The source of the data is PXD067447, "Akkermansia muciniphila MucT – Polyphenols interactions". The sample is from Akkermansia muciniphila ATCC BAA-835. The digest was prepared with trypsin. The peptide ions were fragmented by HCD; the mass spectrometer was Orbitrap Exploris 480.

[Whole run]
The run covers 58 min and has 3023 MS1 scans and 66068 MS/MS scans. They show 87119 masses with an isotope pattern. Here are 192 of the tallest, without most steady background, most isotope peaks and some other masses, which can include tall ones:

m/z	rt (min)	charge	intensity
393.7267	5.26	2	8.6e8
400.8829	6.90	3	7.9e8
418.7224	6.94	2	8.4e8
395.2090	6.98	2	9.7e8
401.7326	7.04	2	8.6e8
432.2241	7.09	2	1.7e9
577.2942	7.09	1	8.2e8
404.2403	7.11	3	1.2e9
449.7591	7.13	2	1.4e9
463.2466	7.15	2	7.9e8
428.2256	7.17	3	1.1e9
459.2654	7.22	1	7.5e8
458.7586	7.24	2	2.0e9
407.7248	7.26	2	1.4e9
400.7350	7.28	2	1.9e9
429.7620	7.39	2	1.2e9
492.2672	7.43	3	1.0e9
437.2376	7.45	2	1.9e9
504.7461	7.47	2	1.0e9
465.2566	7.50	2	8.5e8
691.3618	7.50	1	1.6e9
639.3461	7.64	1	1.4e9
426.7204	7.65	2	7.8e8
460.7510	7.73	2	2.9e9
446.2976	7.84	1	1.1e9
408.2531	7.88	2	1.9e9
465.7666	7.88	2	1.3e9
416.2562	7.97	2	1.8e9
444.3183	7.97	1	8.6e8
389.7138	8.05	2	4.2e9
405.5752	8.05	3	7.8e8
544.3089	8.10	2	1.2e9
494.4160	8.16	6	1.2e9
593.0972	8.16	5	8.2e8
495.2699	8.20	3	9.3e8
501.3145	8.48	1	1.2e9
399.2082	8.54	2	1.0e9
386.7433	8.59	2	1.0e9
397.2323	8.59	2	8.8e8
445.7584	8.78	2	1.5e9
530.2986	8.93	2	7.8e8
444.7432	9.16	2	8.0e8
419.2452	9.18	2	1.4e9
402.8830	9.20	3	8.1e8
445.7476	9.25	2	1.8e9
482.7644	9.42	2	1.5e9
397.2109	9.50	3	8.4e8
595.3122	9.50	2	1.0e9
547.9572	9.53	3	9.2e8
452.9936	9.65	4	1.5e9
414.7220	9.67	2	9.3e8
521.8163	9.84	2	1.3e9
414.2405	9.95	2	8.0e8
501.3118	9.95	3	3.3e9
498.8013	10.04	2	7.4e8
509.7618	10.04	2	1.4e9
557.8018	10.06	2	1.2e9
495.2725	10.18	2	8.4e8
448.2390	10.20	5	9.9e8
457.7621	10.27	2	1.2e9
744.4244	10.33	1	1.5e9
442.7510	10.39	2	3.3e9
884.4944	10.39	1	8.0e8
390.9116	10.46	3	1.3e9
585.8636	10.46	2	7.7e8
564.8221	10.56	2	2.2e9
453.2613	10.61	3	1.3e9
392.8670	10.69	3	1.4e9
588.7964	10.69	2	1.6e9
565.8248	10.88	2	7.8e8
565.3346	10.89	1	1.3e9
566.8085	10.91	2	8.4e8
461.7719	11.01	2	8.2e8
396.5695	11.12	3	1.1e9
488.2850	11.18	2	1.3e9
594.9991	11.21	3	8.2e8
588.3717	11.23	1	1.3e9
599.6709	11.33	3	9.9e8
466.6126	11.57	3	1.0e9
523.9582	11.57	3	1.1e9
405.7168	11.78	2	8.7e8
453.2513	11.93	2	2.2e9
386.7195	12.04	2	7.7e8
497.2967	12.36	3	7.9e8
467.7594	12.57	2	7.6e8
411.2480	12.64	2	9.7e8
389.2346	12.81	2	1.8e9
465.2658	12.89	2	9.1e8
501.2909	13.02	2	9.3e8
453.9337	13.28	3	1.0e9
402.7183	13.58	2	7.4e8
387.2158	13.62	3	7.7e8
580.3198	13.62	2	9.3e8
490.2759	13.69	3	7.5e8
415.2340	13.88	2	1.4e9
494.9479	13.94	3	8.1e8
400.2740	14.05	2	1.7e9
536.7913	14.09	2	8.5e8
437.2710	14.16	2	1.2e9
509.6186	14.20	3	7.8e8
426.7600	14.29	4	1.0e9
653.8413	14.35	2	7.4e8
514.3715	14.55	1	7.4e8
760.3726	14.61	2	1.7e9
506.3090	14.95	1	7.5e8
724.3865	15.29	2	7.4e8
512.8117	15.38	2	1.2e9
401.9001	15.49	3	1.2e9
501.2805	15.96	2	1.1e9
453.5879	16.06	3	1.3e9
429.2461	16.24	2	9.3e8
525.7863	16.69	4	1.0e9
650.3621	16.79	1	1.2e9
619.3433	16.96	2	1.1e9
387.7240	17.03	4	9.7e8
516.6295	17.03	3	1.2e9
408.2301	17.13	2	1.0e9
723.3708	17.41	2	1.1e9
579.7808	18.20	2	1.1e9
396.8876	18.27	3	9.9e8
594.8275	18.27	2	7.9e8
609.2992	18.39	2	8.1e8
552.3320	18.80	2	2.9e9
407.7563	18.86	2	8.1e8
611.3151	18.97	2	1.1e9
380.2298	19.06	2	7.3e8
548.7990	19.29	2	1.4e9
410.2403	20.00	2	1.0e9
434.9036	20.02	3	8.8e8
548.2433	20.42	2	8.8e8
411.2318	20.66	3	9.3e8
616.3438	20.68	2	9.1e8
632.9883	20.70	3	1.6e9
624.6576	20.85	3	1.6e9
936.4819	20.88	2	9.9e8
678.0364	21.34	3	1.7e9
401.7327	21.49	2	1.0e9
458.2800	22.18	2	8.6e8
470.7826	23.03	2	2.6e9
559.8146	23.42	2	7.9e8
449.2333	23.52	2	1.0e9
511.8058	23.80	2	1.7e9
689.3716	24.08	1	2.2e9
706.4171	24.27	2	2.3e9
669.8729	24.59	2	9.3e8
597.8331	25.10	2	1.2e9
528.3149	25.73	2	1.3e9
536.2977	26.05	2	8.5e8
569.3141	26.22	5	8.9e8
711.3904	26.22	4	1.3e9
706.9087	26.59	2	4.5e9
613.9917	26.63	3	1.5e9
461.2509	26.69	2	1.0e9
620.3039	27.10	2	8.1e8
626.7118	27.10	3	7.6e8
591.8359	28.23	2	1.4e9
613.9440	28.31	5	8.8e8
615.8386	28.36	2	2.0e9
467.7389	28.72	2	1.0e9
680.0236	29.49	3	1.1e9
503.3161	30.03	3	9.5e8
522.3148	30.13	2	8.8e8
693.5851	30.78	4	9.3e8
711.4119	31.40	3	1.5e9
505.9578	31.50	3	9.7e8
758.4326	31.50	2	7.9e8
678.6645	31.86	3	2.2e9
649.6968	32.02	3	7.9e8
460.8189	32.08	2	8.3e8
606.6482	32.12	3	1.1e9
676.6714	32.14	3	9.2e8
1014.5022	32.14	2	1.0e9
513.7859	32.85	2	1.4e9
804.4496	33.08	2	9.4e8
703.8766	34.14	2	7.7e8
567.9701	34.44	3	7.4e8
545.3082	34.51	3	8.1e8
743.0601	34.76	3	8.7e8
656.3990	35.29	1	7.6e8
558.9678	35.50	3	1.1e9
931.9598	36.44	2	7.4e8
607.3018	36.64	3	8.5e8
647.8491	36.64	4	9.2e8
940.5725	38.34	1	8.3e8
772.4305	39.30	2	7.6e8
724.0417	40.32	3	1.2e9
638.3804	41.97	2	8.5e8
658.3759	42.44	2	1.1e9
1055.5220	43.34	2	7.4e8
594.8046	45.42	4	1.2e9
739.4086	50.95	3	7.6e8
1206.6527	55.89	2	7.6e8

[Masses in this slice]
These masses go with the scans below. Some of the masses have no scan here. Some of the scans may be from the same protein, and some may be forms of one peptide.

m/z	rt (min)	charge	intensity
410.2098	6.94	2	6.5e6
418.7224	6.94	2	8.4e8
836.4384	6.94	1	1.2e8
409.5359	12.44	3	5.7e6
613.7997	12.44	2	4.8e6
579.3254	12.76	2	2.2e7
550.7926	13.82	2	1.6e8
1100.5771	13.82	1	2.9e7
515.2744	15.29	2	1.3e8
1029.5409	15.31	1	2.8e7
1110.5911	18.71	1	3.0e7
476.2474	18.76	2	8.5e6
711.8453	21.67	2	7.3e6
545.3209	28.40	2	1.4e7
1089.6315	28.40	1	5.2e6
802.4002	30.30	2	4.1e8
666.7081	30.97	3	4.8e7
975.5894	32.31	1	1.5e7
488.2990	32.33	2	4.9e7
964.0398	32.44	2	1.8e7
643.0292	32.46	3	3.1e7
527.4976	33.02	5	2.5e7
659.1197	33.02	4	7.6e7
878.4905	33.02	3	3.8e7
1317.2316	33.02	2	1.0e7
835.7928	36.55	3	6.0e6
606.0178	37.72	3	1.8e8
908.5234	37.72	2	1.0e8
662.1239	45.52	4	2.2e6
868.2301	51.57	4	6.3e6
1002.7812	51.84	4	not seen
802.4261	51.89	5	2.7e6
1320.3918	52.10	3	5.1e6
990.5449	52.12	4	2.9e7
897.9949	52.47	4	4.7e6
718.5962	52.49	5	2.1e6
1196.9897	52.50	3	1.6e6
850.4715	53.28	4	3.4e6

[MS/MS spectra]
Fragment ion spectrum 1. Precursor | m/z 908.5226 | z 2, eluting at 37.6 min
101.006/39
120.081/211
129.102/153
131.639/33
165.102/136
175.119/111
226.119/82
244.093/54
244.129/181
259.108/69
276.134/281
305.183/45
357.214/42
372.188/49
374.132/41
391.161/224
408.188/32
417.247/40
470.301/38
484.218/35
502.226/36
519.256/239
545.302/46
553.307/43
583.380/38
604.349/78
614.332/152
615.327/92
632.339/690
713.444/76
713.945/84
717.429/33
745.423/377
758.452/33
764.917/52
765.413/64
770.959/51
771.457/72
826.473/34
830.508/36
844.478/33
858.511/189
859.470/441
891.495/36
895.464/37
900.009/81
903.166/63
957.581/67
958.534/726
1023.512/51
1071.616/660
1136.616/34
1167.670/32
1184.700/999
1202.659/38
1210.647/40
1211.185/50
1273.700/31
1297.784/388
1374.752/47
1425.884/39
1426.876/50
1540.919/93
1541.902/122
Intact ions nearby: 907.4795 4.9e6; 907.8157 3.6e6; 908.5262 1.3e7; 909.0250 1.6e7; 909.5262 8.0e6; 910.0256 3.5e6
What each peak is: imm F at 120.08, y1 at 175.12, QD internal at 244.09, DK internal at 244.13, b2-NH3 at 259.11, b2 at 276.13, DKI internal at 357.21, QDK internal at 372.19, b3-NH3 at 374.13, b3 at 391.16, y3 at 417.25, DKIL internal at 470.30, b4-NH3 at 502.23, b4 at 519.26, y4 at 545.30, a5 at 604.35, b5-H2O at 614.33, b5 at 632.34, y12²⁺ at 713.44, y12²⁺ iso1 at 713.95, a6 at 717.43, b6 at 745.42, y13²⁺ at 770.96, y13²⁺ iso1 at 771.46, y14-NH3²⁺ at 826.47, a7 at 830.51, b7 at 858.51, y7 at 859.47, prec-NH3²⁺ at 900.01, b8 at 957.58, y8 at 958.53, b9 at 1071.62, b10-NH3 at 1167.67, b10 at 1184.70, y11 at 1297.78, y12 at 1425.88, y12 iso1 at 1426.88, y13 at 1540.92
Call: FQDKILIVNLSQLER, 99%
Source protein: Large ribosomal subunit protein uL15 (rplO, B2UQM8)

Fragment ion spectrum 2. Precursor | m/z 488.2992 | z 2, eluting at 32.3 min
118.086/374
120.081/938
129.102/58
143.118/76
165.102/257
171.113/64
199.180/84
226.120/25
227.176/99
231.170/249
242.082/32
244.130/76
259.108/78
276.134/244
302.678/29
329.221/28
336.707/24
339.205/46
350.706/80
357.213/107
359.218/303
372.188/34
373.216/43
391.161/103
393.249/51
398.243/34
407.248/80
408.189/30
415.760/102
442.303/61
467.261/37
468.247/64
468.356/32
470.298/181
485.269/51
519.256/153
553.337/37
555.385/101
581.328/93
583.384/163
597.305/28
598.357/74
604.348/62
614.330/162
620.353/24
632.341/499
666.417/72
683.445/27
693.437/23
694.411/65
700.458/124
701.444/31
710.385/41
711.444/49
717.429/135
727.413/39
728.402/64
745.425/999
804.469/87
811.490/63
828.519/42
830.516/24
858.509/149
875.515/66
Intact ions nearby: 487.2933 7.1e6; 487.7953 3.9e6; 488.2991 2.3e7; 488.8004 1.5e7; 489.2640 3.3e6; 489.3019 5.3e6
Against scan 1, the neutral mass is about 840.45 Da lighter. Recurring here: scan 1's b2, b3, b4, b5, b6 and b7. Moved by the same mass: that scan's y8 to 118.09 (y1 here), y13 to 700.46 (y6 here).
What each peak is: y1 at 118.09, imm F at 120.08, IL-CO internal at 199.18, IL internal at 227.18, y2 at 231.17, DK internal at 244.13, b2-NH3 at 259.11, b2 at 276.13, DKI internal at 357.21, QDK internal at 372.19, b6²⁺ at 373.22, b3 at 391.16, KILI internal at 468.36, DKIL internal at 470.30, QDKI internal at 485.27, b4 at 519.26, a5 at 604.35, b5-H2O at 614.33, b5 at 632.34, y6 at 700.46, a6 at 717.43, b6-H2O at 727.41, b6-NH3 at 728.40, b6 at 745.43, y7-NH3 at 811.49, y7 at 828.52, a7 at 830.52, b7 at 858.51
Call: FQDKILIV, 99%
Source protein: Large ribosomal subunit protein uL15 (rplO, B2UQM8)

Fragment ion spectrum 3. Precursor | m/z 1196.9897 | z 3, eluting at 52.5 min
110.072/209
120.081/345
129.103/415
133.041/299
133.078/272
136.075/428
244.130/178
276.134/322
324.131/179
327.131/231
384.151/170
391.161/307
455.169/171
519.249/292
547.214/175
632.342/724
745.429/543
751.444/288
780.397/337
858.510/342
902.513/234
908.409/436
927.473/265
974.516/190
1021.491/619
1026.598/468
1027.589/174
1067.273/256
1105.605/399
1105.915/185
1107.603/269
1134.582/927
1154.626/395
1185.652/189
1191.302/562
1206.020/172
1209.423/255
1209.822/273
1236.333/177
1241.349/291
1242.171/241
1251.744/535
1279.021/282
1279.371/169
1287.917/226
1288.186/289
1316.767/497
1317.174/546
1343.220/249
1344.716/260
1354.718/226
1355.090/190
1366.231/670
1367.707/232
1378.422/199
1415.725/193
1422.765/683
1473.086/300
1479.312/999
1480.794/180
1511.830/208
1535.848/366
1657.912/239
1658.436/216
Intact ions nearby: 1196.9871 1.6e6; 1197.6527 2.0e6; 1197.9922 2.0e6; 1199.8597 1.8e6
Against scan 1, the neutral mass is about 1772.92 Da heavier. Recurring here: scan 1's b2, b3, b4, b5, b6 and b7.
What each peak is: imm F at 120.08, y1-H2O at 129.10, b2 at 276.13, b3 at 391.16, b4 at 519.25, b5 at 632.34, b6 at 745.43, b7 at 858.51, y8 at 902.51, y18²⁺ at 974.52, prec-NH3³⁺ at 1191.30, y25²⁺ at 1366.23, y26²⁺ at 1422.77, y27²⁺ at 1479.31, y28²⁺ at 1535.85
Call: FQDKILIVNLSQLERVFEAGATVDENTLRAAK, 90%
Source protein: Large ribosomal subunit protein uL15 (rplO, B2UQM8)

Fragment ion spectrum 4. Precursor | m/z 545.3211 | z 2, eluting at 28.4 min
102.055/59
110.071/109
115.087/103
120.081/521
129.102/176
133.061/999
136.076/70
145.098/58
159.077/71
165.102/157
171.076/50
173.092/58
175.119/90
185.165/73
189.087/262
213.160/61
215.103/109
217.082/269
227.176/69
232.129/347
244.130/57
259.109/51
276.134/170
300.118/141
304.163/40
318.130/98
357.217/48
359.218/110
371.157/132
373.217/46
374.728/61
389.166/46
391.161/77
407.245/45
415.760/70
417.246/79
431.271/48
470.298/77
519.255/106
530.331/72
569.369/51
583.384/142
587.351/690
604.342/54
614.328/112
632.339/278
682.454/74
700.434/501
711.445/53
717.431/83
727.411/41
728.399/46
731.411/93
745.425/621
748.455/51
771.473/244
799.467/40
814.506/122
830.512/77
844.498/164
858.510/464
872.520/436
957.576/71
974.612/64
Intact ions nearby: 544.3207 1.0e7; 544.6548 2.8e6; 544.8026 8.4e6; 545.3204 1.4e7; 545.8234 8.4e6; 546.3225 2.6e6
Against scan 2, the neutral mass is about 114.04 Da heavier. The peaks in common include that scan's b2, b3, b4, b5, b6, b6²⁺ and b7. Moved by the same mass: that scan's y1 to 232.13 (y2 here), y6 to 814.51 (y7 here).
What each peak is: imm F at 120.08, y1 at 133.06, IV-CO internal at 185.17, IV internal at 213.16, y2-NH3 at 215.10, IL internal at 227.18, y2 at 232.13, DK internal at 244.13, b2-NH3 at 259.11, b2 at 276.13, b6²⁺ at 373.22, b3 at 391.16, DKIL internal at 470.30, b4 at 519.26, a5 at 604.34, b5-H2O at 614.33, b5 at 632.34, y6-NH3 at 682.45, a6 at 717.43, b6-H2O at 727.41, b6-NH3 at 728.40, b6 at 745.43, y7 at 814.51, a7 at 830.51, b7 at 858.51, b8 at 957.58
Call: FQDKILIVN, 99%
Source protein: Large ribosomal subunit protein uL15 (rplO, B2UQM8)

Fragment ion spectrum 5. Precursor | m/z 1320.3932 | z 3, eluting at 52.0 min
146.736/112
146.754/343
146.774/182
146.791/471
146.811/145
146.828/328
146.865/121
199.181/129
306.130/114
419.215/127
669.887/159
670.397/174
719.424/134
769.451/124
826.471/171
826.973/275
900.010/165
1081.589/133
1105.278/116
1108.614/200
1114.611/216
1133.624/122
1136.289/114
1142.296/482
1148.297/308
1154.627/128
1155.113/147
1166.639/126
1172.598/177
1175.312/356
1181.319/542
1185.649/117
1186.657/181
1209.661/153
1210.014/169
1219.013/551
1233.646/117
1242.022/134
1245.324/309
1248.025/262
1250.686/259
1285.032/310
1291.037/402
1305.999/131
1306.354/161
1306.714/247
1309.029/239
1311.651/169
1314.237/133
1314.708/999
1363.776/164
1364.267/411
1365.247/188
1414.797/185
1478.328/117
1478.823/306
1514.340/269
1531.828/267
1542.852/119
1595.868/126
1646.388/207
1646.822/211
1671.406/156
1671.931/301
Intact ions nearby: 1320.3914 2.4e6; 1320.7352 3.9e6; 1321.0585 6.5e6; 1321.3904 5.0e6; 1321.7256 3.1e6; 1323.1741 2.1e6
What each peak is: a2 at 199.18, y3 at 306.13, y4 at 419.22, b13²⁺ at 669.89, b14²⁺ at 719.42, b16²⁺ at 826.47, b16²⁺ iso1 at 826.97, b17²⁺ at 900.01, b11-NH3 at 1108.61, y23²⁺ at 1154.63, b23²⁺ at 1185.65, y13 at 1233.65, b25²⁺ at 1314.24, prec-NH3³⁺ at 1314.71, b26²⁺ at 1363.78, b26²⁺ iso1 at 1364.27, b28²⁺ at 1478.33, b28²⁺ iso1 at 1478.82
Call: LLGNGTLTKNLNVVVDFVSASAREKVTQAGGTVTVLSEA, 90%
Source protein: Large ribosomal subunit protein uL15 (rplO, B2UQM8)

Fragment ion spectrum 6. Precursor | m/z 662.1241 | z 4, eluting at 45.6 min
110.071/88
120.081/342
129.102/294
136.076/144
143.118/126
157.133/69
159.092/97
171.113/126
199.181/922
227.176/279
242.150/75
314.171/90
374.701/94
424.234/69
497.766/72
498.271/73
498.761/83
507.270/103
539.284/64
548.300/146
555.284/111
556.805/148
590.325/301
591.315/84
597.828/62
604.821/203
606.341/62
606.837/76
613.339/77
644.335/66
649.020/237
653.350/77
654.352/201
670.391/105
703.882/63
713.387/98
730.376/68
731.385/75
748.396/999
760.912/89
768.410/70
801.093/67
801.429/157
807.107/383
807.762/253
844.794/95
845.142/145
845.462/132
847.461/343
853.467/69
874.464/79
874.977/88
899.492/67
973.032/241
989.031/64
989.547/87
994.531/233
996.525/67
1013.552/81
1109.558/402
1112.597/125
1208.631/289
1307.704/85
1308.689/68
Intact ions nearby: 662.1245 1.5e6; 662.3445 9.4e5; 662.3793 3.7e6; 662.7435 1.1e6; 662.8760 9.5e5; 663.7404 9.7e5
What each peak is: imm F at 120.08, y1-H2O at 129.10, LG-CO internal at 143.12, LG internal at 171.11, a2 at 199.18, b2 at 227.18, VVD internal at 314.17, y7²⁺ at 374.70, y8²⁺ at 424.23, y9²⁺ at 497.77, b10-NH3²⁺ at 498.27, b6-NH3 at 539.28, y10²⁺ at 555.28, y5 at 590.33, y11²⁺ at 604.82, y6-NH3 at 644.34, y12²⁺ at 654.35, y13²⁺ at 703.88, y7-H2O at 730.38, y7 at 748.40, y14²⁺ at 760.91, y23³⁺ at 807.11, y24³⁺ at 844.79, y8 at 847.46, y16²⁺ at 874.46, y18²⁺ at 989.03, y9 at 994.53, y10 at 1109.56, y11 at 1208.63, y12 at 1307.70
Call: LLGNGTLTKNLNVVVDFVSASAREK, 99%
Source protein: Large ribosomal subunit protein uL15 (rplO, B2UQM8)

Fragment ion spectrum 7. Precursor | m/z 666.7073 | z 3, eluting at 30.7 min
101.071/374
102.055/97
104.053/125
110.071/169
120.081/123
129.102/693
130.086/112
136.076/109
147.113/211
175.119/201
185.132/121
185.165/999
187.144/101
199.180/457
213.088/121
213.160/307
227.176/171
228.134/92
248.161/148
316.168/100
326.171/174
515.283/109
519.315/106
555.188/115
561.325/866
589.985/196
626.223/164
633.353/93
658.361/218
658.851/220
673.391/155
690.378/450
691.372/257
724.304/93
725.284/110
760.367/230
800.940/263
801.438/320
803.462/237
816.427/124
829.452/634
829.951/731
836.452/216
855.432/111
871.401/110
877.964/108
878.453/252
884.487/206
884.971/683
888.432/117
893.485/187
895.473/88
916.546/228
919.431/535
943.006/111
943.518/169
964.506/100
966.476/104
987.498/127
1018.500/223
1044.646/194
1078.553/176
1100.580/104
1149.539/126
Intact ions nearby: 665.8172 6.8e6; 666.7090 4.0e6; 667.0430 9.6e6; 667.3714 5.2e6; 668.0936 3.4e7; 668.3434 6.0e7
What each peak is: imm Q at 101.07, y1-H2O at 129.10, y1-NH3 at 130.09, y1 at 147.11, a2 at 185.17, b2 at 213.16, y2 at 248.16, y5 at 519.32, y6 at 633.35, y7 at 690.38, y15²⁺ at 800.94, y15²⁺ iso1 at 801.44, y8 at 803.46, y16²⁺ at 829.45, y16²⁺ iso1 at 829.95, y17-NH3²⁺ at 884.97, y17²⁺ at 893.49, y9 at 916.55, y18²⁺ at 943.01, y10 at 1044.65
Call: LVQGPC(pam)DAVKLLGNGTLTK, 70%
Source protein: Large ribosomal subunit protein uL15 (rplO, B2UQM8), if the peptide is right

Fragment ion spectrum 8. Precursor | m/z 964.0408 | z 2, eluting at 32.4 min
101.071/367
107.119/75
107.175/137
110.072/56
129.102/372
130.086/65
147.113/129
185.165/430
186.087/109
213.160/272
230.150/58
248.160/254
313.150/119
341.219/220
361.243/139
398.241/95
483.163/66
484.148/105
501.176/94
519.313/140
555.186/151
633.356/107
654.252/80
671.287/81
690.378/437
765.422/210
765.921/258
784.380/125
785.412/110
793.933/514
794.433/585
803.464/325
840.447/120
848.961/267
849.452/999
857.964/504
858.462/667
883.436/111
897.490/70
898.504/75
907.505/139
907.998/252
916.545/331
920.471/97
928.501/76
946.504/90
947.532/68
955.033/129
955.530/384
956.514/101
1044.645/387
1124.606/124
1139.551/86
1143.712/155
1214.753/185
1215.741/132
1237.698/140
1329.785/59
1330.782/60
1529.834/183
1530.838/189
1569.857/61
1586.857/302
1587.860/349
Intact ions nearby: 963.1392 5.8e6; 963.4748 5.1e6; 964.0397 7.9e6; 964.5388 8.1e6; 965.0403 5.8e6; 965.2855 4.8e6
What each peak is: imm Q at 101.07, y1-H2O at 129.10, y1-NH3 at 130.09, y1 at 147.11, a2 at 185.17, QG internal at 186.09, b2 at 213.16, y2-H2O at 230.15, y2 at 248.16, b3 at 341.22, y3 at 361.24, b4 at 398.24, y5 at 519.31, y6 at 633.36, y7 at 690.38, y15²⁺ at 765.42, y15²⁺ iso1 at 765.92, y16-NH3²⁺ at 785.41, y16²⁺ at 793.93, y16²⁺ iso1 at 794.43, y8 at 803.46, y17-H2O²⁺ at 848.96, y17-NH3²⁺ at 849.45, y17²⁺ at 857.96, y17²⁺ iso1 at 858.46, b9 at 883.44, y18²⁺ at 907.51, y9 at 916.55, prec-H2O²⁺ at 955.03, prec-NH3²⁺ at 955.53, y10 at 1044.65, b11 at 1124.61, y11 at 1143.71, y12 at 1214.75, b12 at 1237.70, y13 at 1329.79, y13 iso1 at 1330.78, y15 at 1529.83, y15 iso1 at 1530.84, y16 at 1586.86, y16 iso1 at 1587.86
Call: LVQGPCDAVKLLGNGTLTK, 99%
Source protein: Large ribosomal subunit protein uL15 (rplO, B2UQM8)

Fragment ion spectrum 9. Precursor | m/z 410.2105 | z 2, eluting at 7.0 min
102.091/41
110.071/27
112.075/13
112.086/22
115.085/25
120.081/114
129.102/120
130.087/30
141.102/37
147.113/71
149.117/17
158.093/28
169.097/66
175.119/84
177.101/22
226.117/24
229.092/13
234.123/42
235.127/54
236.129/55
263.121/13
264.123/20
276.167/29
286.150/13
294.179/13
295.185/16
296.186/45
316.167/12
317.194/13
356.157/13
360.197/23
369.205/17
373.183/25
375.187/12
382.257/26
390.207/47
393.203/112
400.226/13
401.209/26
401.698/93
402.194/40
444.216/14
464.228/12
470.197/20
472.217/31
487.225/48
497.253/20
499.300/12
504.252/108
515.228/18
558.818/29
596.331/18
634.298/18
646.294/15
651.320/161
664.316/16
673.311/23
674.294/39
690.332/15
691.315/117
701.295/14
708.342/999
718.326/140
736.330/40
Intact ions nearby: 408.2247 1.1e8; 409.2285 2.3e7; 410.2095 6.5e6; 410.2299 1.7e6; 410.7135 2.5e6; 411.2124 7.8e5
What each peak is: none
Call: no reliable match

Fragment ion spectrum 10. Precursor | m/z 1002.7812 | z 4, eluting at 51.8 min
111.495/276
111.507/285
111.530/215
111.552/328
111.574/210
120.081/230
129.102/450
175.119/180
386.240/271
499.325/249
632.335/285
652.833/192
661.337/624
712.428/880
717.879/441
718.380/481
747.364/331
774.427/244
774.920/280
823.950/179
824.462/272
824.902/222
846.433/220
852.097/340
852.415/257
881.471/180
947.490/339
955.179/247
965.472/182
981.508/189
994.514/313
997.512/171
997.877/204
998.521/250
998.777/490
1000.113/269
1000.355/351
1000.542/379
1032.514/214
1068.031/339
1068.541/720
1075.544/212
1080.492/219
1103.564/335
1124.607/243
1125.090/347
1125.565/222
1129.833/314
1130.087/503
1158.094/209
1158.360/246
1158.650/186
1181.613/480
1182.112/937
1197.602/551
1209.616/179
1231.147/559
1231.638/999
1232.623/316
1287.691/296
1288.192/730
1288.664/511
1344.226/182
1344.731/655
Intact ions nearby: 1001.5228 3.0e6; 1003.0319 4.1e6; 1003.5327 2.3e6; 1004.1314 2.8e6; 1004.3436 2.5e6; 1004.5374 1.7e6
What each peak is: imm F at 120.08, y1 at 175.12, y5 at 632.34, b11-NH3²⁺ at 652.83, b11²⁺ at 661.34, b12²⁺ at 717.88, b12²⁺ iso1 at 718.38, y6 at 747.36, b13²⁺ at 774.43, b14²⁺ at 823.95, y7 at 846.43, y8 at 947.49, b8 at 965.47, prec-NH3⁴⁺ at 998.52, prec-NH3⁴⁺ iso1 at 998.78, y19²⁺ at 1068.03, y19²⁺ iso1 at 1068.54, y10 at 1075.54, b9 at 1080.49, y21²⁺ at 1181.61, y21²⁺ iso1 at 1182.11, y22²⁺ at 1231.15, y23²⁺ at 1287.69, y23²⁺ iso1 at 1288.19, y24²⁺ at 1344.23
Call: GFNNTRFQDKILIVNLSQLERVFEAGATVDENTLR, 90%
Source protein: Large ribosomal subunit protein uL15 (rplO, B2UQM8)

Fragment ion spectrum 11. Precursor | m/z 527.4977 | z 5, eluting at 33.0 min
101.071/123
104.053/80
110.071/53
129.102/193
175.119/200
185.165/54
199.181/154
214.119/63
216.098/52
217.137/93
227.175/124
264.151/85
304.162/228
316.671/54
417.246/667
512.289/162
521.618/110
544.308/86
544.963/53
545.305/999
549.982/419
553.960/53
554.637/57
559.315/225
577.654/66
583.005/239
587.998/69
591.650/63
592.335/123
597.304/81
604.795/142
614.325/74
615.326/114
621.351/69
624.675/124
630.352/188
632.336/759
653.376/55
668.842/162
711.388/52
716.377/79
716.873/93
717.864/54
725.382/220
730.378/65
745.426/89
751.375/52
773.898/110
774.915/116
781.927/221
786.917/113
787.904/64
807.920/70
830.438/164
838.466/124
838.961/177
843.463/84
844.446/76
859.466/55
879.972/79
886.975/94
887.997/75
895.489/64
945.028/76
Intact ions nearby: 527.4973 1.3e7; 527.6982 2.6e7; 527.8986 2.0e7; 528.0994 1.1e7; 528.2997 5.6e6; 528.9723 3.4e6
Against scan 1, this peptide measures about 817.42 Da heavier. Recurring here: scan 1's y1, y3, y4 and y7.
What each peak is: imm Q at 101.07, y1 at 175.12, IL-CO internal at 199.18, VN internal at 214.12, NT internal at 216.10, IL internal at 227.18, y4-H2O²⁺ at 264.15, y2 at 304.16, y5²⁺ at 316.67, y3 at 417.25, b13³⁺ at 521.62, y4 at 545.31, b14³⁺ at 559.32, b15³⁺ at 592.34, b10²⁺ at 604.80, y5-H2O at 614.33, b16³⁺ at 630.35, y5 at 632.34, b11²⁺ at 668.84, b12-H2O²⁺ at 716.38, b12-NH3²⁺ at 716.87, b12²⁺ at 725.38, y6 at 745.43, b13²⁺ at 781.93, b14²⁺ at 838.47, b14²⁺ iso1 at 838.96, y7 at 859.47, b15²⁺ at 888.00, b16²⁺ at 945.03
Call: KGFNNTRFQDKILIVNLSQLER, 99%
Source protein: Large ribosomal subunit protein uL15 (rplO, B2UQM8)

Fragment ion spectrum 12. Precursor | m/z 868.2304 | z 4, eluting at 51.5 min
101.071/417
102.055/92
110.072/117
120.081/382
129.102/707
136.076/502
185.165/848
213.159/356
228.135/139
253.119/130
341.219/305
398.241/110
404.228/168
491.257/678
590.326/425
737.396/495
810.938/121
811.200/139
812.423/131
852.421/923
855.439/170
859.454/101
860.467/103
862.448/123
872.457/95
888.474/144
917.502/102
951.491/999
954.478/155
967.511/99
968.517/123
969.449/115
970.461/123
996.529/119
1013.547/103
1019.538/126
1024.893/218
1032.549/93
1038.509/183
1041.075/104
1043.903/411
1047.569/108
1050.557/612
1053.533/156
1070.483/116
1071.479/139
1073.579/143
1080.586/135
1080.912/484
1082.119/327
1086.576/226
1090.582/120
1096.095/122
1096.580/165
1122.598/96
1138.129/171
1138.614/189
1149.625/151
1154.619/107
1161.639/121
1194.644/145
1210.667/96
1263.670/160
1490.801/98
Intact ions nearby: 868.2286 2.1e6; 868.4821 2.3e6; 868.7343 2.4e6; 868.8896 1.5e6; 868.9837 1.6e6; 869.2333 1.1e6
Relative to scan 8, the neutral mass is about 1542.83 Da heavier. Shared peaks include scan 8's b2, b3 and b4.
What each peak is: imm Q at 101.07, imm F at 120.08, a2 at 185.17, b2 at 213.16, VQ internal at 228.14, b3 at 341.22, b4 at 398.24, y4 at 404.23, y5 at 491.26, y6 at 590.33, y7 at 737.40, b16-NH3²⁺ at 810.94, y8 at 852.42, y16²⁺ at 860.47, b18-H2O²⁺ at 917.50, y9 at 951.49, b9 at 954.48, y29³⁺ at 1024.89, y10-H2O at 1032.55, y30³⁺ at 1043.90, b20²⁺ at 1047.57, y10 at 1050.56, y31³⁺ at 1086.58, y22²⁺ at 1138.13, y11 at 1149.63, b23²⁺ at 1210.67, y12 at 1263.67, y14 at 1490.80
Call: LVQGPC(pam)DAVKLLGNGTLTKNLNVVVDFVSASAR, 70%
Source protein: Large ribosomal subunit protein uL15 (rplO, B2UQM8), if the peptide is right

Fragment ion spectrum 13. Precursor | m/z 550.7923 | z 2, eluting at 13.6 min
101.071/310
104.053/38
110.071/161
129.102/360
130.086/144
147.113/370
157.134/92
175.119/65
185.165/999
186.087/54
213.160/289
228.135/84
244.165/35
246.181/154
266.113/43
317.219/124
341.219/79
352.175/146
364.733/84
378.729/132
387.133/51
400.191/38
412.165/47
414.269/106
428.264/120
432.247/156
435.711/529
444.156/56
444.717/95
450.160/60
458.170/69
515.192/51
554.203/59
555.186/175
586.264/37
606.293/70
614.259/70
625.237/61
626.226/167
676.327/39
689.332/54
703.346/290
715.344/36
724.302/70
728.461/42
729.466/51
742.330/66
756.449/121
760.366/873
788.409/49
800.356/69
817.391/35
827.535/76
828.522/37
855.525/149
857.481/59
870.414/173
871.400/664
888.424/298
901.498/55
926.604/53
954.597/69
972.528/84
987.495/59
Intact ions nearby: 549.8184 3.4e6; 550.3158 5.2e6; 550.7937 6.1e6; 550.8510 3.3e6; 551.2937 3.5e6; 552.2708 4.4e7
Relative to scan 8, the neutral mass is about 826.50 Da lighter. Recurring here: scan 8's b2, b3 and y1. Moved by the same mass, divided by the ion's charge: scan 8's y11 to 317.22 (y3 here), y15 to 703.35 (y6 here), y15²⁺ to 352.18 (y6²⁺ here), y16 to 760.37 (y7 here), y17²⁺ to 444.72 (y8²⁺ here).
What each peak is: imm Q at 101.07, y1-H2O at 129.10, y1-NH3 at 130.09, y1 at 147.11, a2 at 185.17, QG internal at 186.09, b2 at 213.16, VQ internal at 228.14, y2 at 246.18, y3 at 317.22, b3 at 341.22, y6²⁺ at 352.18, PC(pam)D internal at 387.13, y4 at 432.25, y8-H2O²⁺ at 435.71, GPC(pam)D internal at 444.16, y8²⁺ at 444.72, PC(pam)DA internal at 458.17, y5 at 606.29, y6 at 703.35, y7 at 760.37, y8-H2O at 870.41, y8-NH3 at 871.40, y8 at 888.42, y9 at 987.50
Call: LVQGPC(pam)DAVK, 90%
Source protein: Large ribosomal subunit protein uL15 (rplO, B2UQM8)

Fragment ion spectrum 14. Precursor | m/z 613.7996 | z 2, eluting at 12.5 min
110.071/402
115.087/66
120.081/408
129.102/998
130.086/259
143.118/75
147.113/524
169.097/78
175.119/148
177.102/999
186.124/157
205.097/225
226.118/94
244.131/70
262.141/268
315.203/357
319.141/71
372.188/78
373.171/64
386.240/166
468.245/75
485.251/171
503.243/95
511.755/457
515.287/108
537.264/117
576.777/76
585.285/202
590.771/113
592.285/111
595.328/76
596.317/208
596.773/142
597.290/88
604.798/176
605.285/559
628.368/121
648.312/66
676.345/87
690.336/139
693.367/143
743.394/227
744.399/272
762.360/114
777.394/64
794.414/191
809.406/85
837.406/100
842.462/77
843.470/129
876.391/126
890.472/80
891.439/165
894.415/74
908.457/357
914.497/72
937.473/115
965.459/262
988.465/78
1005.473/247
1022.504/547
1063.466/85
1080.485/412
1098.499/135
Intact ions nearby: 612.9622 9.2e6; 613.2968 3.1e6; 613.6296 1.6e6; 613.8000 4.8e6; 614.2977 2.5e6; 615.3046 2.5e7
What each peak is: imm F at 120.08, y1-H2O at 129.10, y1-NH3 at 130.09, y1 at 147.11, a2 at 177.10, b2 at 205.10, y2-H2O at 244.13, y2 at 262.14, b3 at 319.14, y3-H2O at 372.19, y3-NH3 at 373.17, y8-NH3²⁺ at 503.24, y8²⁺ at 511.76, y4 at 537.26, y9-NH3²⁺ at 576.78, y9²⁺ at 585.29, prec-H2O²⁺ at 604.80, prec-NH3²⁺ at 605.29, y5-NH3 at 676.35, b6 at 690.34, y5 at 693.37, y6-NH3 at 777.39, y6 at 794.41, a7 at 809.41, b7 at 837.41, y7-NH3 at 891.44, y7 at 908.46, b8 at 965.46, y8-NH3 at 1005.47, y8 at 1022.50, b9-NH3 at 1063.47, b9 at 1080.49
Call: GFNNTRFQDK, 99%
Source protein: Large ribosomal subunit protein uL15 (rplO, B2UQM8)

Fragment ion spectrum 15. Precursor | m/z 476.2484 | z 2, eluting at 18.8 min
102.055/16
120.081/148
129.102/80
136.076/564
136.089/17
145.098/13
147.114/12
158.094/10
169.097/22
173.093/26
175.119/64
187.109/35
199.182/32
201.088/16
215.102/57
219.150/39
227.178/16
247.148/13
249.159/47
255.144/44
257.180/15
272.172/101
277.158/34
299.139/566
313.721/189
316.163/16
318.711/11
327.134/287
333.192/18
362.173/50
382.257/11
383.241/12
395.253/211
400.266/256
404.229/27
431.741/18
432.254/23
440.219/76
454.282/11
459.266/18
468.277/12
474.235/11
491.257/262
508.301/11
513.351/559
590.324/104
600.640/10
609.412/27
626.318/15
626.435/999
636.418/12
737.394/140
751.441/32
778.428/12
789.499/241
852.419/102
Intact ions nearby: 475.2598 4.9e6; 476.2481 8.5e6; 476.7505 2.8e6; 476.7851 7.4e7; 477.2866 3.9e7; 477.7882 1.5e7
What each peak is: imm F at 120.08, y1-NH3 at 158.09, y1 at 175.12, a2 at 187.11, b2 at 215.10, y3-NH3 at 316.16, y3 at 333.19, b3 at 362.17, y4 at 404.23, y5-NH3 at 474.24, y5 at 491.26, y6 at 590.32, y7 at 737.39, y8 at 852.42
Call: VDFVSASAR, 99%
Source protein: Large ribosomal subunit protein uL15 (rplO, B2UQM8)

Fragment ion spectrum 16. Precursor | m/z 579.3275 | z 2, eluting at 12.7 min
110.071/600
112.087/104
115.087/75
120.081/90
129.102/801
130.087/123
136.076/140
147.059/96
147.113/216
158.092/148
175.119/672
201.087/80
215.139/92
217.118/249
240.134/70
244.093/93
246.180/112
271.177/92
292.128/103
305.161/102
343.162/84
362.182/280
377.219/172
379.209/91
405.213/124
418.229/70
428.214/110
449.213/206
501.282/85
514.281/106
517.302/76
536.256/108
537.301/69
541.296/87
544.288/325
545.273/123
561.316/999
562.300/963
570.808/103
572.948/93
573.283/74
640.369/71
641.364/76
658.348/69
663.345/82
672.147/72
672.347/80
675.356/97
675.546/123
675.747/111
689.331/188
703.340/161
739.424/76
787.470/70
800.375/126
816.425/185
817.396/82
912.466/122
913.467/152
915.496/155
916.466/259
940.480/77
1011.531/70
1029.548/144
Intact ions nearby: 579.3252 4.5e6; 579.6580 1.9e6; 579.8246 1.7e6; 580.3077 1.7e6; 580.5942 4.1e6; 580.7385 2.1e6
What each peak is: y1-H2O at 129.10, y1-NH3 at 130.09, y1 at 147.11, y2 at 246.18, prec-NH3²⁺ at 570.81, y7 at 689.33, y8-NH3 at 800.38, y8 at 817.40, b9 at 912.47, y9 at 916.47, b10 at 1011.53, y10 at 1029.55
Call: KLVQGPCDAVK, 80%
Source protein: Large ribosomal subunit protein uL15 (rplO, B2UQM8), if the peptide is right

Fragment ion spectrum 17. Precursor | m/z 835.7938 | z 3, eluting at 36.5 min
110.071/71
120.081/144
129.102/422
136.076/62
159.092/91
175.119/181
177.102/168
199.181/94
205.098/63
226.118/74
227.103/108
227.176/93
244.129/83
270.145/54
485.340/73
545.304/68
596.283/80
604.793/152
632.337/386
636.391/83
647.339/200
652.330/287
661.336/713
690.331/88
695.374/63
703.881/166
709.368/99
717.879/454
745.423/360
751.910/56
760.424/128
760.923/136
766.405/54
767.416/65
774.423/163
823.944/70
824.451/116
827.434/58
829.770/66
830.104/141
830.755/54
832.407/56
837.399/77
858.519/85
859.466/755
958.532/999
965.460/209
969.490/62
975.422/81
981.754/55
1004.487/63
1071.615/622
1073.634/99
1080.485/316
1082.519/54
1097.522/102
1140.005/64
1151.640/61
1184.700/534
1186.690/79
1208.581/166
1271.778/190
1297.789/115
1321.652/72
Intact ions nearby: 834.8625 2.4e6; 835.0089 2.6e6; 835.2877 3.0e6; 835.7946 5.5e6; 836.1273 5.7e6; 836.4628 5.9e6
Against scan 11, this peptide measures about 128.09 Da lighter. Shared peaks include that scan's y1, y4, y5, y6 and y7. Shifted by that mass, divided by the ion's charge: that scan's b11²⁺ to 604.79 (b10²⁺ here), b12²⁺ to 661.34 (b11²⁺ here), b13²⁺ to 717.88 (b12²⁺ here), b14²⁺ to 774.42 (b13²⁺ here).
What each peak is: imm F at 120.08, y1 at 175.12, a2 at 177.10, IL-CO internal at 199.18, b2 at 205.10, IL internal at 227.18, DK internal at 244.13, y4 at 545.30, b10-NH3²⁺ at 596.28, b10²⁺ at 604.79, y5 at 632.34, b11-H2O²⁺ at 652.33, b11²⁺ at 661.34, b6 at 690.33, b12-NH3²⁺ at 709.37, b12²⁺ at 717.88, y6 at 745.42, b13²⁺ at 774.42, b7 at 837.40, y7 at 859.47, y8 at 958.53, b8 at 965.46, y9 at 1071.62, b9 at 1080.49, y10 at 1184.70, b10 at 1208.58, y11 at 1297.79
Call: GFNNTRFQDKILIVNLSQLER, 99%
Source protein: Large ribosomal subunit protein uL15 (rplO, B2UQM8)

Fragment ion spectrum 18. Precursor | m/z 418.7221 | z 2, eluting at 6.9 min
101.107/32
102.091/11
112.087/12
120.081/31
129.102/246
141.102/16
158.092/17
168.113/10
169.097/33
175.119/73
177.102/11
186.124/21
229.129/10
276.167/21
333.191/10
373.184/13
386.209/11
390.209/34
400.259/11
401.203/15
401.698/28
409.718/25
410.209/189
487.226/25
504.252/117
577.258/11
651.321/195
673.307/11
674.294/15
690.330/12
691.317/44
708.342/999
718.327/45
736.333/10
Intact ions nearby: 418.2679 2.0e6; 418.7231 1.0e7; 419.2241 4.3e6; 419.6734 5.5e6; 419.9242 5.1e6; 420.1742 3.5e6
What each peak is: a1 at 101.11, imm R-NH3 at 112.09, imm F at 120.08, y1-NH3 at 158.09, b2-H2O at 168.11, b2-NH3 at 169.10, y1 at 175.12, b2 at 186.12, y2 at 276.17, b3 at 333.19, y3-NH3 at 373.18, y3 at 390.21, prec-H2O²⁺ at 409.72, prec-NH3²⁺ at 410.21, y4-NH3 at 487.23, y4 at 504.25, y5 at 651.32, y6-H2O at 690.33, y6-NH3 at 691.32, y6 at 708.34
Call: KGFNNTR, 99%
Source protein: Large ribosomal subunit protein uL15 (rplO, B2UQM8)

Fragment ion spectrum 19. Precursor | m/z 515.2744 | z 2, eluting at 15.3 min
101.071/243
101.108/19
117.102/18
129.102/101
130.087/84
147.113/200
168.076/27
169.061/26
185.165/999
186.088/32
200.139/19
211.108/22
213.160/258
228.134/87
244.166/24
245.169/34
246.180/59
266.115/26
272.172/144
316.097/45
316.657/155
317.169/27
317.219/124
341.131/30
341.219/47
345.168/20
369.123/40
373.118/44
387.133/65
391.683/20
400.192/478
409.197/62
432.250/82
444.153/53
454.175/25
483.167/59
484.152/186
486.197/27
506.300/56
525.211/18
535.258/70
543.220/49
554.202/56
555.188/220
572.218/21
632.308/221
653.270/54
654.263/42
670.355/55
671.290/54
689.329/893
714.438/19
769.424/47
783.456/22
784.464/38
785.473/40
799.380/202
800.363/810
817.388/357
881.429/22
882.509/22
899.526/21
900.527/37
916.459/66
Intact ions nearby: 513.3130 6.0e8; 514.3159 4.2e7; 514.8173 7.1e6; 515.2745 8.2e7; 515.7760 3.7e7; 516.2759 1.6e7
Relative to scan 13, this peptide measures about 71.04 Da lighter. Recurring here: that scan's b2, b3, y1, y2, y3 and y4. Moved by the same mass, divided by the ion's charge: that scan's y5 to 535.26, y6 to 632.31, y6²⁺ to 316.66, y7 to 689.33, y8 to 817.39.
What each peak is: imm Q at 101.07, imm K at 101.11, y1-H2O at 129.10, y1-NH3 at 130.09, y1 at 147.11, a2 at 185.17, QG internal at 186.09, VQ-CO internal at 200.14, b2 at 213.16, VQ internal at 228.13, y2 at 246.18, PCD internal at 316.10, y6²⁺ at 316.66, y3 at 317.22, b3 at 341.22, y7²⁺ at 345.17, GPCD internal at 373.12, PCDA internal at 387.13, y8-H2O²⁺ at 400.19, y8²⁺ at 409.20, y4 at 432.25, y5 at 535.26, y6 at 632.31, y7 at 689.33, y8-H2O at 799.38, y8-NH3 at 800.36, y8 at 817.39, y9 at 916.46
Call: LVQGPCDAVK, 99%
Source protein: Large ribosomal subunit protein uL15 (rplO, B2UQM8)

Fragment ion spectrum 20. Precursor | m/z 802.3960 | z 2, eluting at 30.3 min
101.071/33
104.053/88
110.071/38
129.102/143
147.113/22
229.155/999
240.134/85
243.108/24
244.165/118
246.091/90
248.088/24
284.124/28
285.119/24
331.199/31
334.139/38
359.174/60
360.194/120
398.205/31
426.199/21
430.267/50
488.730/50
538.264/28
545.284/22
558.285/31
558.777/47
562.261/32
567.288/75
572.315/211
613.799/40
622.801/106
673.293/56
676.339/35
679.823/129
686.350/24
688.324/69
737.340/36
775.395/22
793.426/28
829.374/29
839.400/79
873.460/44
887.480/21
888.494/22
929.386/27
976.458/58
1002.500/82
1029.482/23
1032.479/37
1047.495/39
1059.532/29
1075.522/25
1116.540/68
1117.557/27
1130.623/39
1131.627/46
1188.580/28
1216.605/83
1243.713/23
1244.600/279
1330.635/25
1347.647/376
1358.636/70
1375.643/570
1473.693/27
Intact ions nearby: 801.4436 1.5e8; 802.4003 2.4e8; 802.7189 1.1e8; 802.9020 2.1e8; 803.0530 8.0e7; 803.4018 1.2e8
What each peak is: imm Q at 101.07, imm M at 104.05, y2 at 229.16, GGQ internal at 243.11, b4-H2O at 285.12, GFE internal at 334.14, y3 at 360.19, b5-H2O at 398.21, b12²⁺ at 558.78, b6 at 572.32, b13-H2O²⁺ at 613.80, b13²⁺ at 622.80, b14²⁺ at 688.32, b9 at 873.46, b10 at 1002.50, y10 at 1032.48, b11 at 1059.53, b12 at 1116.54, y11 at 1188.58, a13 at 1216.61, b13 at 1244.60, a14 at 1347.65, b14 at 1375.64
Call: SGGTIRPGFEGGQMPL, 99%
Source protein: Large ribosomal subunit protein uL15 (rplO, B2UQM8)

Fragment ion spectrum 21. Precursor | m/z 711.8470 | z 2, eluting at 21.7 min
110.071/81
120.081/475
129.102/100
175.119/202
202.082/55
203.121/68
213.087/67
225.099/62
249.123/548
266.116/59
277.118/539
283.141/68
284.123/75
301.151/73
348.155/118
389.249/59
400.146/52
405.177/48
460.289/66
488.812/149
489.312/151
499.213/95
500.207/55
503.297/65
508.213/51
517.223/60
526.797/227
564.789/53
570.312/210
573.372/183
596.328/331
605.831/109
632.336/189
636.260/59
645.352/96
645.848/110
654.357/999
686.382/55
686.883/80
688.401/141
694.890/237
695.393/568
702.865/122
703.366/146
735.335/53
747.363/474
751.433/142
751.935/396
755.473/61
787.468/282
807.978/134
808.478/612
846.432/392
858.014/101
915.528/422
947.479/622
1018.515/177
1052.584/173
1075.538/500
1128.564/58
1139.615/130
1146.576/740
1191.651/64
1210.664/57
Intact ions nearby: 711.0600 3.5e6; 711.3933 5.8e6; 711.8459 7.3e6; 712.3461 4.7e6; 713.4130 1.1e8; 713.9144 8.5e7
Compared with scan 10, this peptide measures about 2585.42 Da lighter. The peaks in common include scan 10's y1, y5, y6, y7, y8 and y10.
What each peak is: imm F at 120.08, y1 at 175.12, a2 at 249.12, b2 at 277.12, AGAT internal at 301.15, b3 at 348.16, y3 at 389.25, b4 at 405.18, y4 at 503.30, y11-H2O²⁺ at 564.79, y5 at 632.34, y6 at 747.36, y7 at 846.43, y8 at 947.48, y9 at 1018.52, y10 at 1075.54, y11-H2O at 1128.56, y11 at 1146.58
Call: FEAGATVDENTLR, 99%
Source protein: Large ribosomal subunit protein uL15 (rplO, B2UQM8)

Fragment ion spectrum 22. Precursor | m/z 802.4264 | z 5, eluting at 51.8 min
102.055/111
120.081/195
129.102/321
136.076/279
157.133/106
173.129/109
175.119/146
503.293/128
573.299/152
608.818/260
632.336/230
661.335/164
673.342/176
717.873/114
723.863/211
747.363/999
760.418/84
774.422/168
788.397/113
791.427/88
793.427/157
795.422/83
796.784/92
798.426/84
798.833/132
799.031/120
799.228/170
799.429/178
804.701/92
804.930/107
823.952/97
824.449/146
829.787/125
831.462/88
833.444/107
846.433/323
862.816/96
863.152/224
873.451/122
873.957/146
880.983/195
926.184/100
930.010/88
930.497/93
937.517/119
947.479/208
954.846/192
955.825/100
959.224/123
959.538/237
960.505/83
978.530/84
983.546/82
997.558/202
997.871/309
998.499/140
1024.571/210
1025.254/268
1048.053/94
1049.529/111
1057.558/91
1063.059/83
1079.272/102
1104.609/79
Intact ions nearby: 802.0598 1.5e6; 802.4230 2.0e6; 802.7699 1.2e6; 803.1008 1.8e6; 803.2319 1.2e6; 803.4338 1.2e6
Same neutral mass as scan 10, at another charge and at about the same time. Shared peaks include that scan's b12²⁺, b13²⁺, b14²⁺, y1, y5, y6, y7 and y8.
What each peak is: imm E at 102.06, imm F at 120.08, y1 at 175.12, y4 at 503.29, y5 at 632.34, b11²⁺ at 661.34, b12²⁺ at 717.87, y6 at 747.36, b13²⁺ at 774.42, prec-H2O⁵⁺ at 798.83, prec-H2O⁵⁺ iso1 at 799.03, prec-H2O⁵⁺ iso2 at 799.23, prec-H2O⁵⁺ iso3 at 799.43, b14²⁺ at 823.95, b14²⁺ iso1 at 824.45, b21³⁺ at 829.79, y7 at 846.43, b22³⁺ at 862.82, b22³⁺ iso1 at 863.15, b15²⁺ at 880.98, b16²⁺ at 937.52, y8 at 947.48, b24³⁺ at 954.85, y17²⁺ at 960.51, b25³⁺ at 978.53
Call: GFNNTRFQDKILIVNLSQLERVFEAGATVDENTLR, 99%
Source protein: Large ribosomal subunit protein uL15 (rplO, B2UQM8)

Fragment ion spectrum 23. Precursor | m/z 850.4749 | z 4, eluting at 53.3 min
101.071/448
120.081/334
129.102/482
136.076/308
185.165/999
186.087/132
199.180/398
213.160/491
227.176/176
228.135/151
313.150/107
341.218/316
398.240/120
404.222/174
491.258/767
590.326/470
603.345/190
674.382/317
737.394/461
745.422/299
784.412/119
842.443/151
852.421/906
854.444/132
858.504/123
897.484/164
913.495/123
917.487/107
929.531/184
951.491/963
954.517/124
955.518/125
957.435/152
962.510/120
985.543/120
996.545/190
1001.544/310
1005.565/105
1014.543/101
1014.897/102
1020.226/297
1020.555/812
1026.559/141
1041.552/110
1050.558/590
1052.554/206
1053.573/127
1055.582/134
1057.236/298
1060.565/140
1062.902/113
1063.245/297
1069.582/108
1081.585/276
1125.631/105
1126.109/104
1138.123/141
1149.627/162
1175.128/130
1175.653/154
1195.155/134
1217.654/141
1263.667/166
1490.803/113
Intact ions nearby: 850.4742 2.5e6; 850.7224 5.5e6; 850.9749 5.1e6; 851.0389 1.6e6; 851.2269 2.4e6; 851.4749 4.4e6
Relative to scan 8, the neutral mass is about 1471.80 Da heavier. The peaks in common include scan 8's b2, b3 and b4.
What each peak is: imm Q at 101.07, imm F at 120.08, a2 at 185.17, QG internal at 186.09, LL-CO internal at 199.18, b2 at 213.16, LL internal at 227.18, VQ internal at 228.14, b3 at 341.22, b4 at 398.24, y4 at 404.22, y5 at 491.26, y6 at 590.33, y7 at 737.39, y8 at 852.42, y9 at 951.49, y30³⁺ at 1020.23, y30³⁺ iso1 at 1020.56, y10 at 1050.56, y31³⁺ at 1062.90, y31³⁺ iso1 at 1063.25, y21²⁺ at 1081.59, y22²⁺ at 1138.12, y11 at 1149.63, y12 at 1263.67, y14 at 1490.80
Call: LVQGPCDAVKLLGNGTLTKNLNVVVDFVSASAR, 90%
Source protein: Large ribosomal subunit protein uL15 (rplO, B2UQM8)

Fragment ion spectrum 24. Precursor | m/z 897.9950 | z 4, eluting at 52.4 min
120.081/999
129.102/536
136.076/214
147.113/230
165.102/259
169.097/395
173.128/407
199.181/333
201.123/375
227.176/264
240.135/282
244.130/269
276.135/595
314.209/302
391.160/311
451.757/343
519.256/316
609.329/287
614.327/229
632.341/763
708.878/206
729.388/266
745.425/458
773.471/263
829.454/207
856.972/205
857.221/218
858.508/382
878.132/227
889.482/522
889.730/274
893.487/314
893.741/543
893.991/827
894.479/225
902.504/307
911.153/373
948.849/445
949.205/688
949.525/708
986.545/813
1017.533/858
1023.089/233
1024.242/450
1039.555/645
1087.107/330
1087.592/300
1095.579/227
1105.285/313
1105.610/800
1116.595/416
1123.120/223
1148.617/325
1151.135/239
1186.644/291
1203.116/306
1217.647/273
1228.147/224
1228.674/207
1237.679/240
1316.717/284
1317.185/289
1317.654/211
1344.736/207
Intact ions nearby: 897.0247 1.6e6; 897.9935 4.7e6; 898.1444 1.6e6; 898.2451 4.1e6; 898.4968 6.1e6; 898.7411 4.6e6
Same neutral mass as scan 3, at another charge and at about the same time. Recurring here: scan 3's b2, b3, b4, b5, b6, b7 and y8.
What each peak is: imm F at 120.08, y1-H2O at 129.10, y1 at 147.11, IL-CO internal at 199.18, y2-NH3 at 201.12, IL internal at 227.18, DK internal at 244.13, b2 at 276.14, b3 at 391.16, y8²⁺ at 451.76, b4 at 519.26, y11²⁺ at 609.33, b5-H2O at 614.33, b5 at 632.34, y14²⁺ at 708.88, b6 at 745.43, y7 at 773.47, b7 at 858.51, y24³⁺ at 878.13, prec-H2O⁴⁺ at 893.49, prec-NH3⁴⁺ at 893.74, prec-NH3⁴⁺ iso1 at 893.99, y8 at 902.50, y25³⁺ at 911.15, y26³⁺ at 948.85, y27³⁺ at 986.55, y9 at 1017.53, y28³⁺ at 1024.24, b18²⁺ at 1087.11, y20²⁺ at 1095.58, y30³⁺ at 1105.29, y30³⁺ iso1 at 1105.61, y10 at 1116.60, b20²⁺ at 1151.14, b21²⁺ at 1186.64, y22²⁺ at 1203.12, y11 at 1217.65, b22-NH3²⁺ at 1228.67
Call: FQDKILIVNLSQLERVFEAGATVDENTLRAAK, 99%
Source protein: Large ribosomal subunit protein uL15 (rplO, B2UQM8)

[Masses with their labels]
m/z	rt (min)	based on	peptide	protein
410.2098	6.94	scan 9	not assigned	-
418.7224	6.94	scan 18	KGFNNTR	rplO
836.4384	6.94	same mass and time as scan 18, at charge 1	KGFNNTR	rplO
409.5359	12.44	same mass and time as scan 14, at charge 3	GFNNTRFQDK	rplO
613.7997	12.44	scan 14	GFNNTRFQDK	rplO
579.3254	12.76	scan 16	KLVQGPCDAVK (uncertain)	rplO, if the peptide is right
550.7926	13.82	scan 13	LVQGPC(pam)DAVK	rplO
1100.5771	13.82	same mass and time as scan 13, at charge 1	LVQGPC(pam)DAVK	rplO
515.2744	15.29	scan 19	LVQGPCDAVK	rplO
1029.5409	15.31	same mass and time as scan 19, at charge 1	LVQGPCDAVK	rplO
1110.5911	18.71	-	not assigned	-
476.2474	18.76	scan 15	VDFVSASAR	rplO
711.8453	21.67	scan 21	FEAGATVDENTLR	rplO
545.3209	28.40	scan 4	FQDKILIVN	rplO
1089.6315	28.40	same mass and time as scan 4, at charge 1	FQDKILIVN	rplO
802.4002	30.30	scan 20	SGGTIRPGFEGGQMPL	rplO
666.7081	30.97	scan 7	LVQGPC(pam)DAVKLLGNGTLTK (uncertain)	rplO, if the peptide is right
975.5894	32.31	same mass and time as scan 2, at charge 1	FQDKILIV	rplO
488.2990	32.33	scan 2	FQDKILIV	rplO
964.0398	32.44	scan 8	LVQGPCDAVKLLGNGTLTK	rplO
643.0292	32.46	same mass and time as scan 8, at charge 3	LVQGPCDAVKLLGNGTLTK	rplO
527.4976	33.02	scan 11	KGFNNTRFQDKILIVNLSQLER	rplO
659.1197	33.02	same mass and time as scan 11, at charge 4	KGFNNTRFQDKILIVNLSQLER	rplO
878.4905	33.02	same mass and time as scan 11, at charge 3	KGFNNTRFQDKILIVNLSQLER	rplO
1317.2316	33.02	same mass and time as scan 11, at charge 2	KGFNNTRFQDKILIVNLSQLER	rplO
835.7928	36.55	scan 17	GFNNTRFQDKILIVNLSQLER	rplO
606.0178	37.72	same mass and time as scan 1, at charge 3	FQDKILIVNLSQLER	rplO
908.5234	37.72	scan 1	FQDKILIVNLSQLER	rplO
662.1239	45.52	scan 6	LLGNGTLTKNLNVVVDFVSASAREK	rplO
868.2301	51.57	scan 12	LVQGPC(pam)DAVKLLGNGTLTKNLNVVVDFVSASAR (uncertain)	rplO, if the peptide is right
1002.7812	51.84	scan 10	GFNNTRFQDKILIVNLSQLERVFEAGATVDENTLR	rplO
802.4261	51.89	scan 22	GFNNTRFQDKILIVNLSQLERVFEAGATVDENTLR	rplO
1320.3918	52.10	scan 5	LLGNGTLTKNLNVVVDFVSASAREKVTQAGGTVTVLSEA	rplO
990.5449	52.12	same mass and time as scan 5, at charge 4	LLGNGTLTKNLNVVVDFVSASAREKVTQAGGTVTVLSEA	rplO
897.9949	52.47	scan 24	FQDKILIVNLSQLERVFEAGATVDENTLRAAK	rplO
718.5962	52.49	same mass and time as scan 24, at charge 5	FQDKILIVNLSQLERVFEAGATVDENTLRAAK	rplO
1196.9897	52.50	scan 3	FQDKILIVNLSQLERVFEAGATVDENTLRAAK	rplO
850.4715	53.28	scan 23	LVQGPCDAVKLLGNGTLTKNLNVVVDFVSASAR	rplO

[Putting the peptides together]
- Scans 1, 2, 3, 4, 5, 6, 8, 10, 11, 13, 14, 15, 17, 18, 19, 20, 21, 22, 23 and 24: 17 peptides of Large ribosomal subunit protein uL15 (rplO, B2UQM8). These scans cover residues 43-58 and 65-152 of its 152 residues. Scans 7, 12 and 16 may belong here too.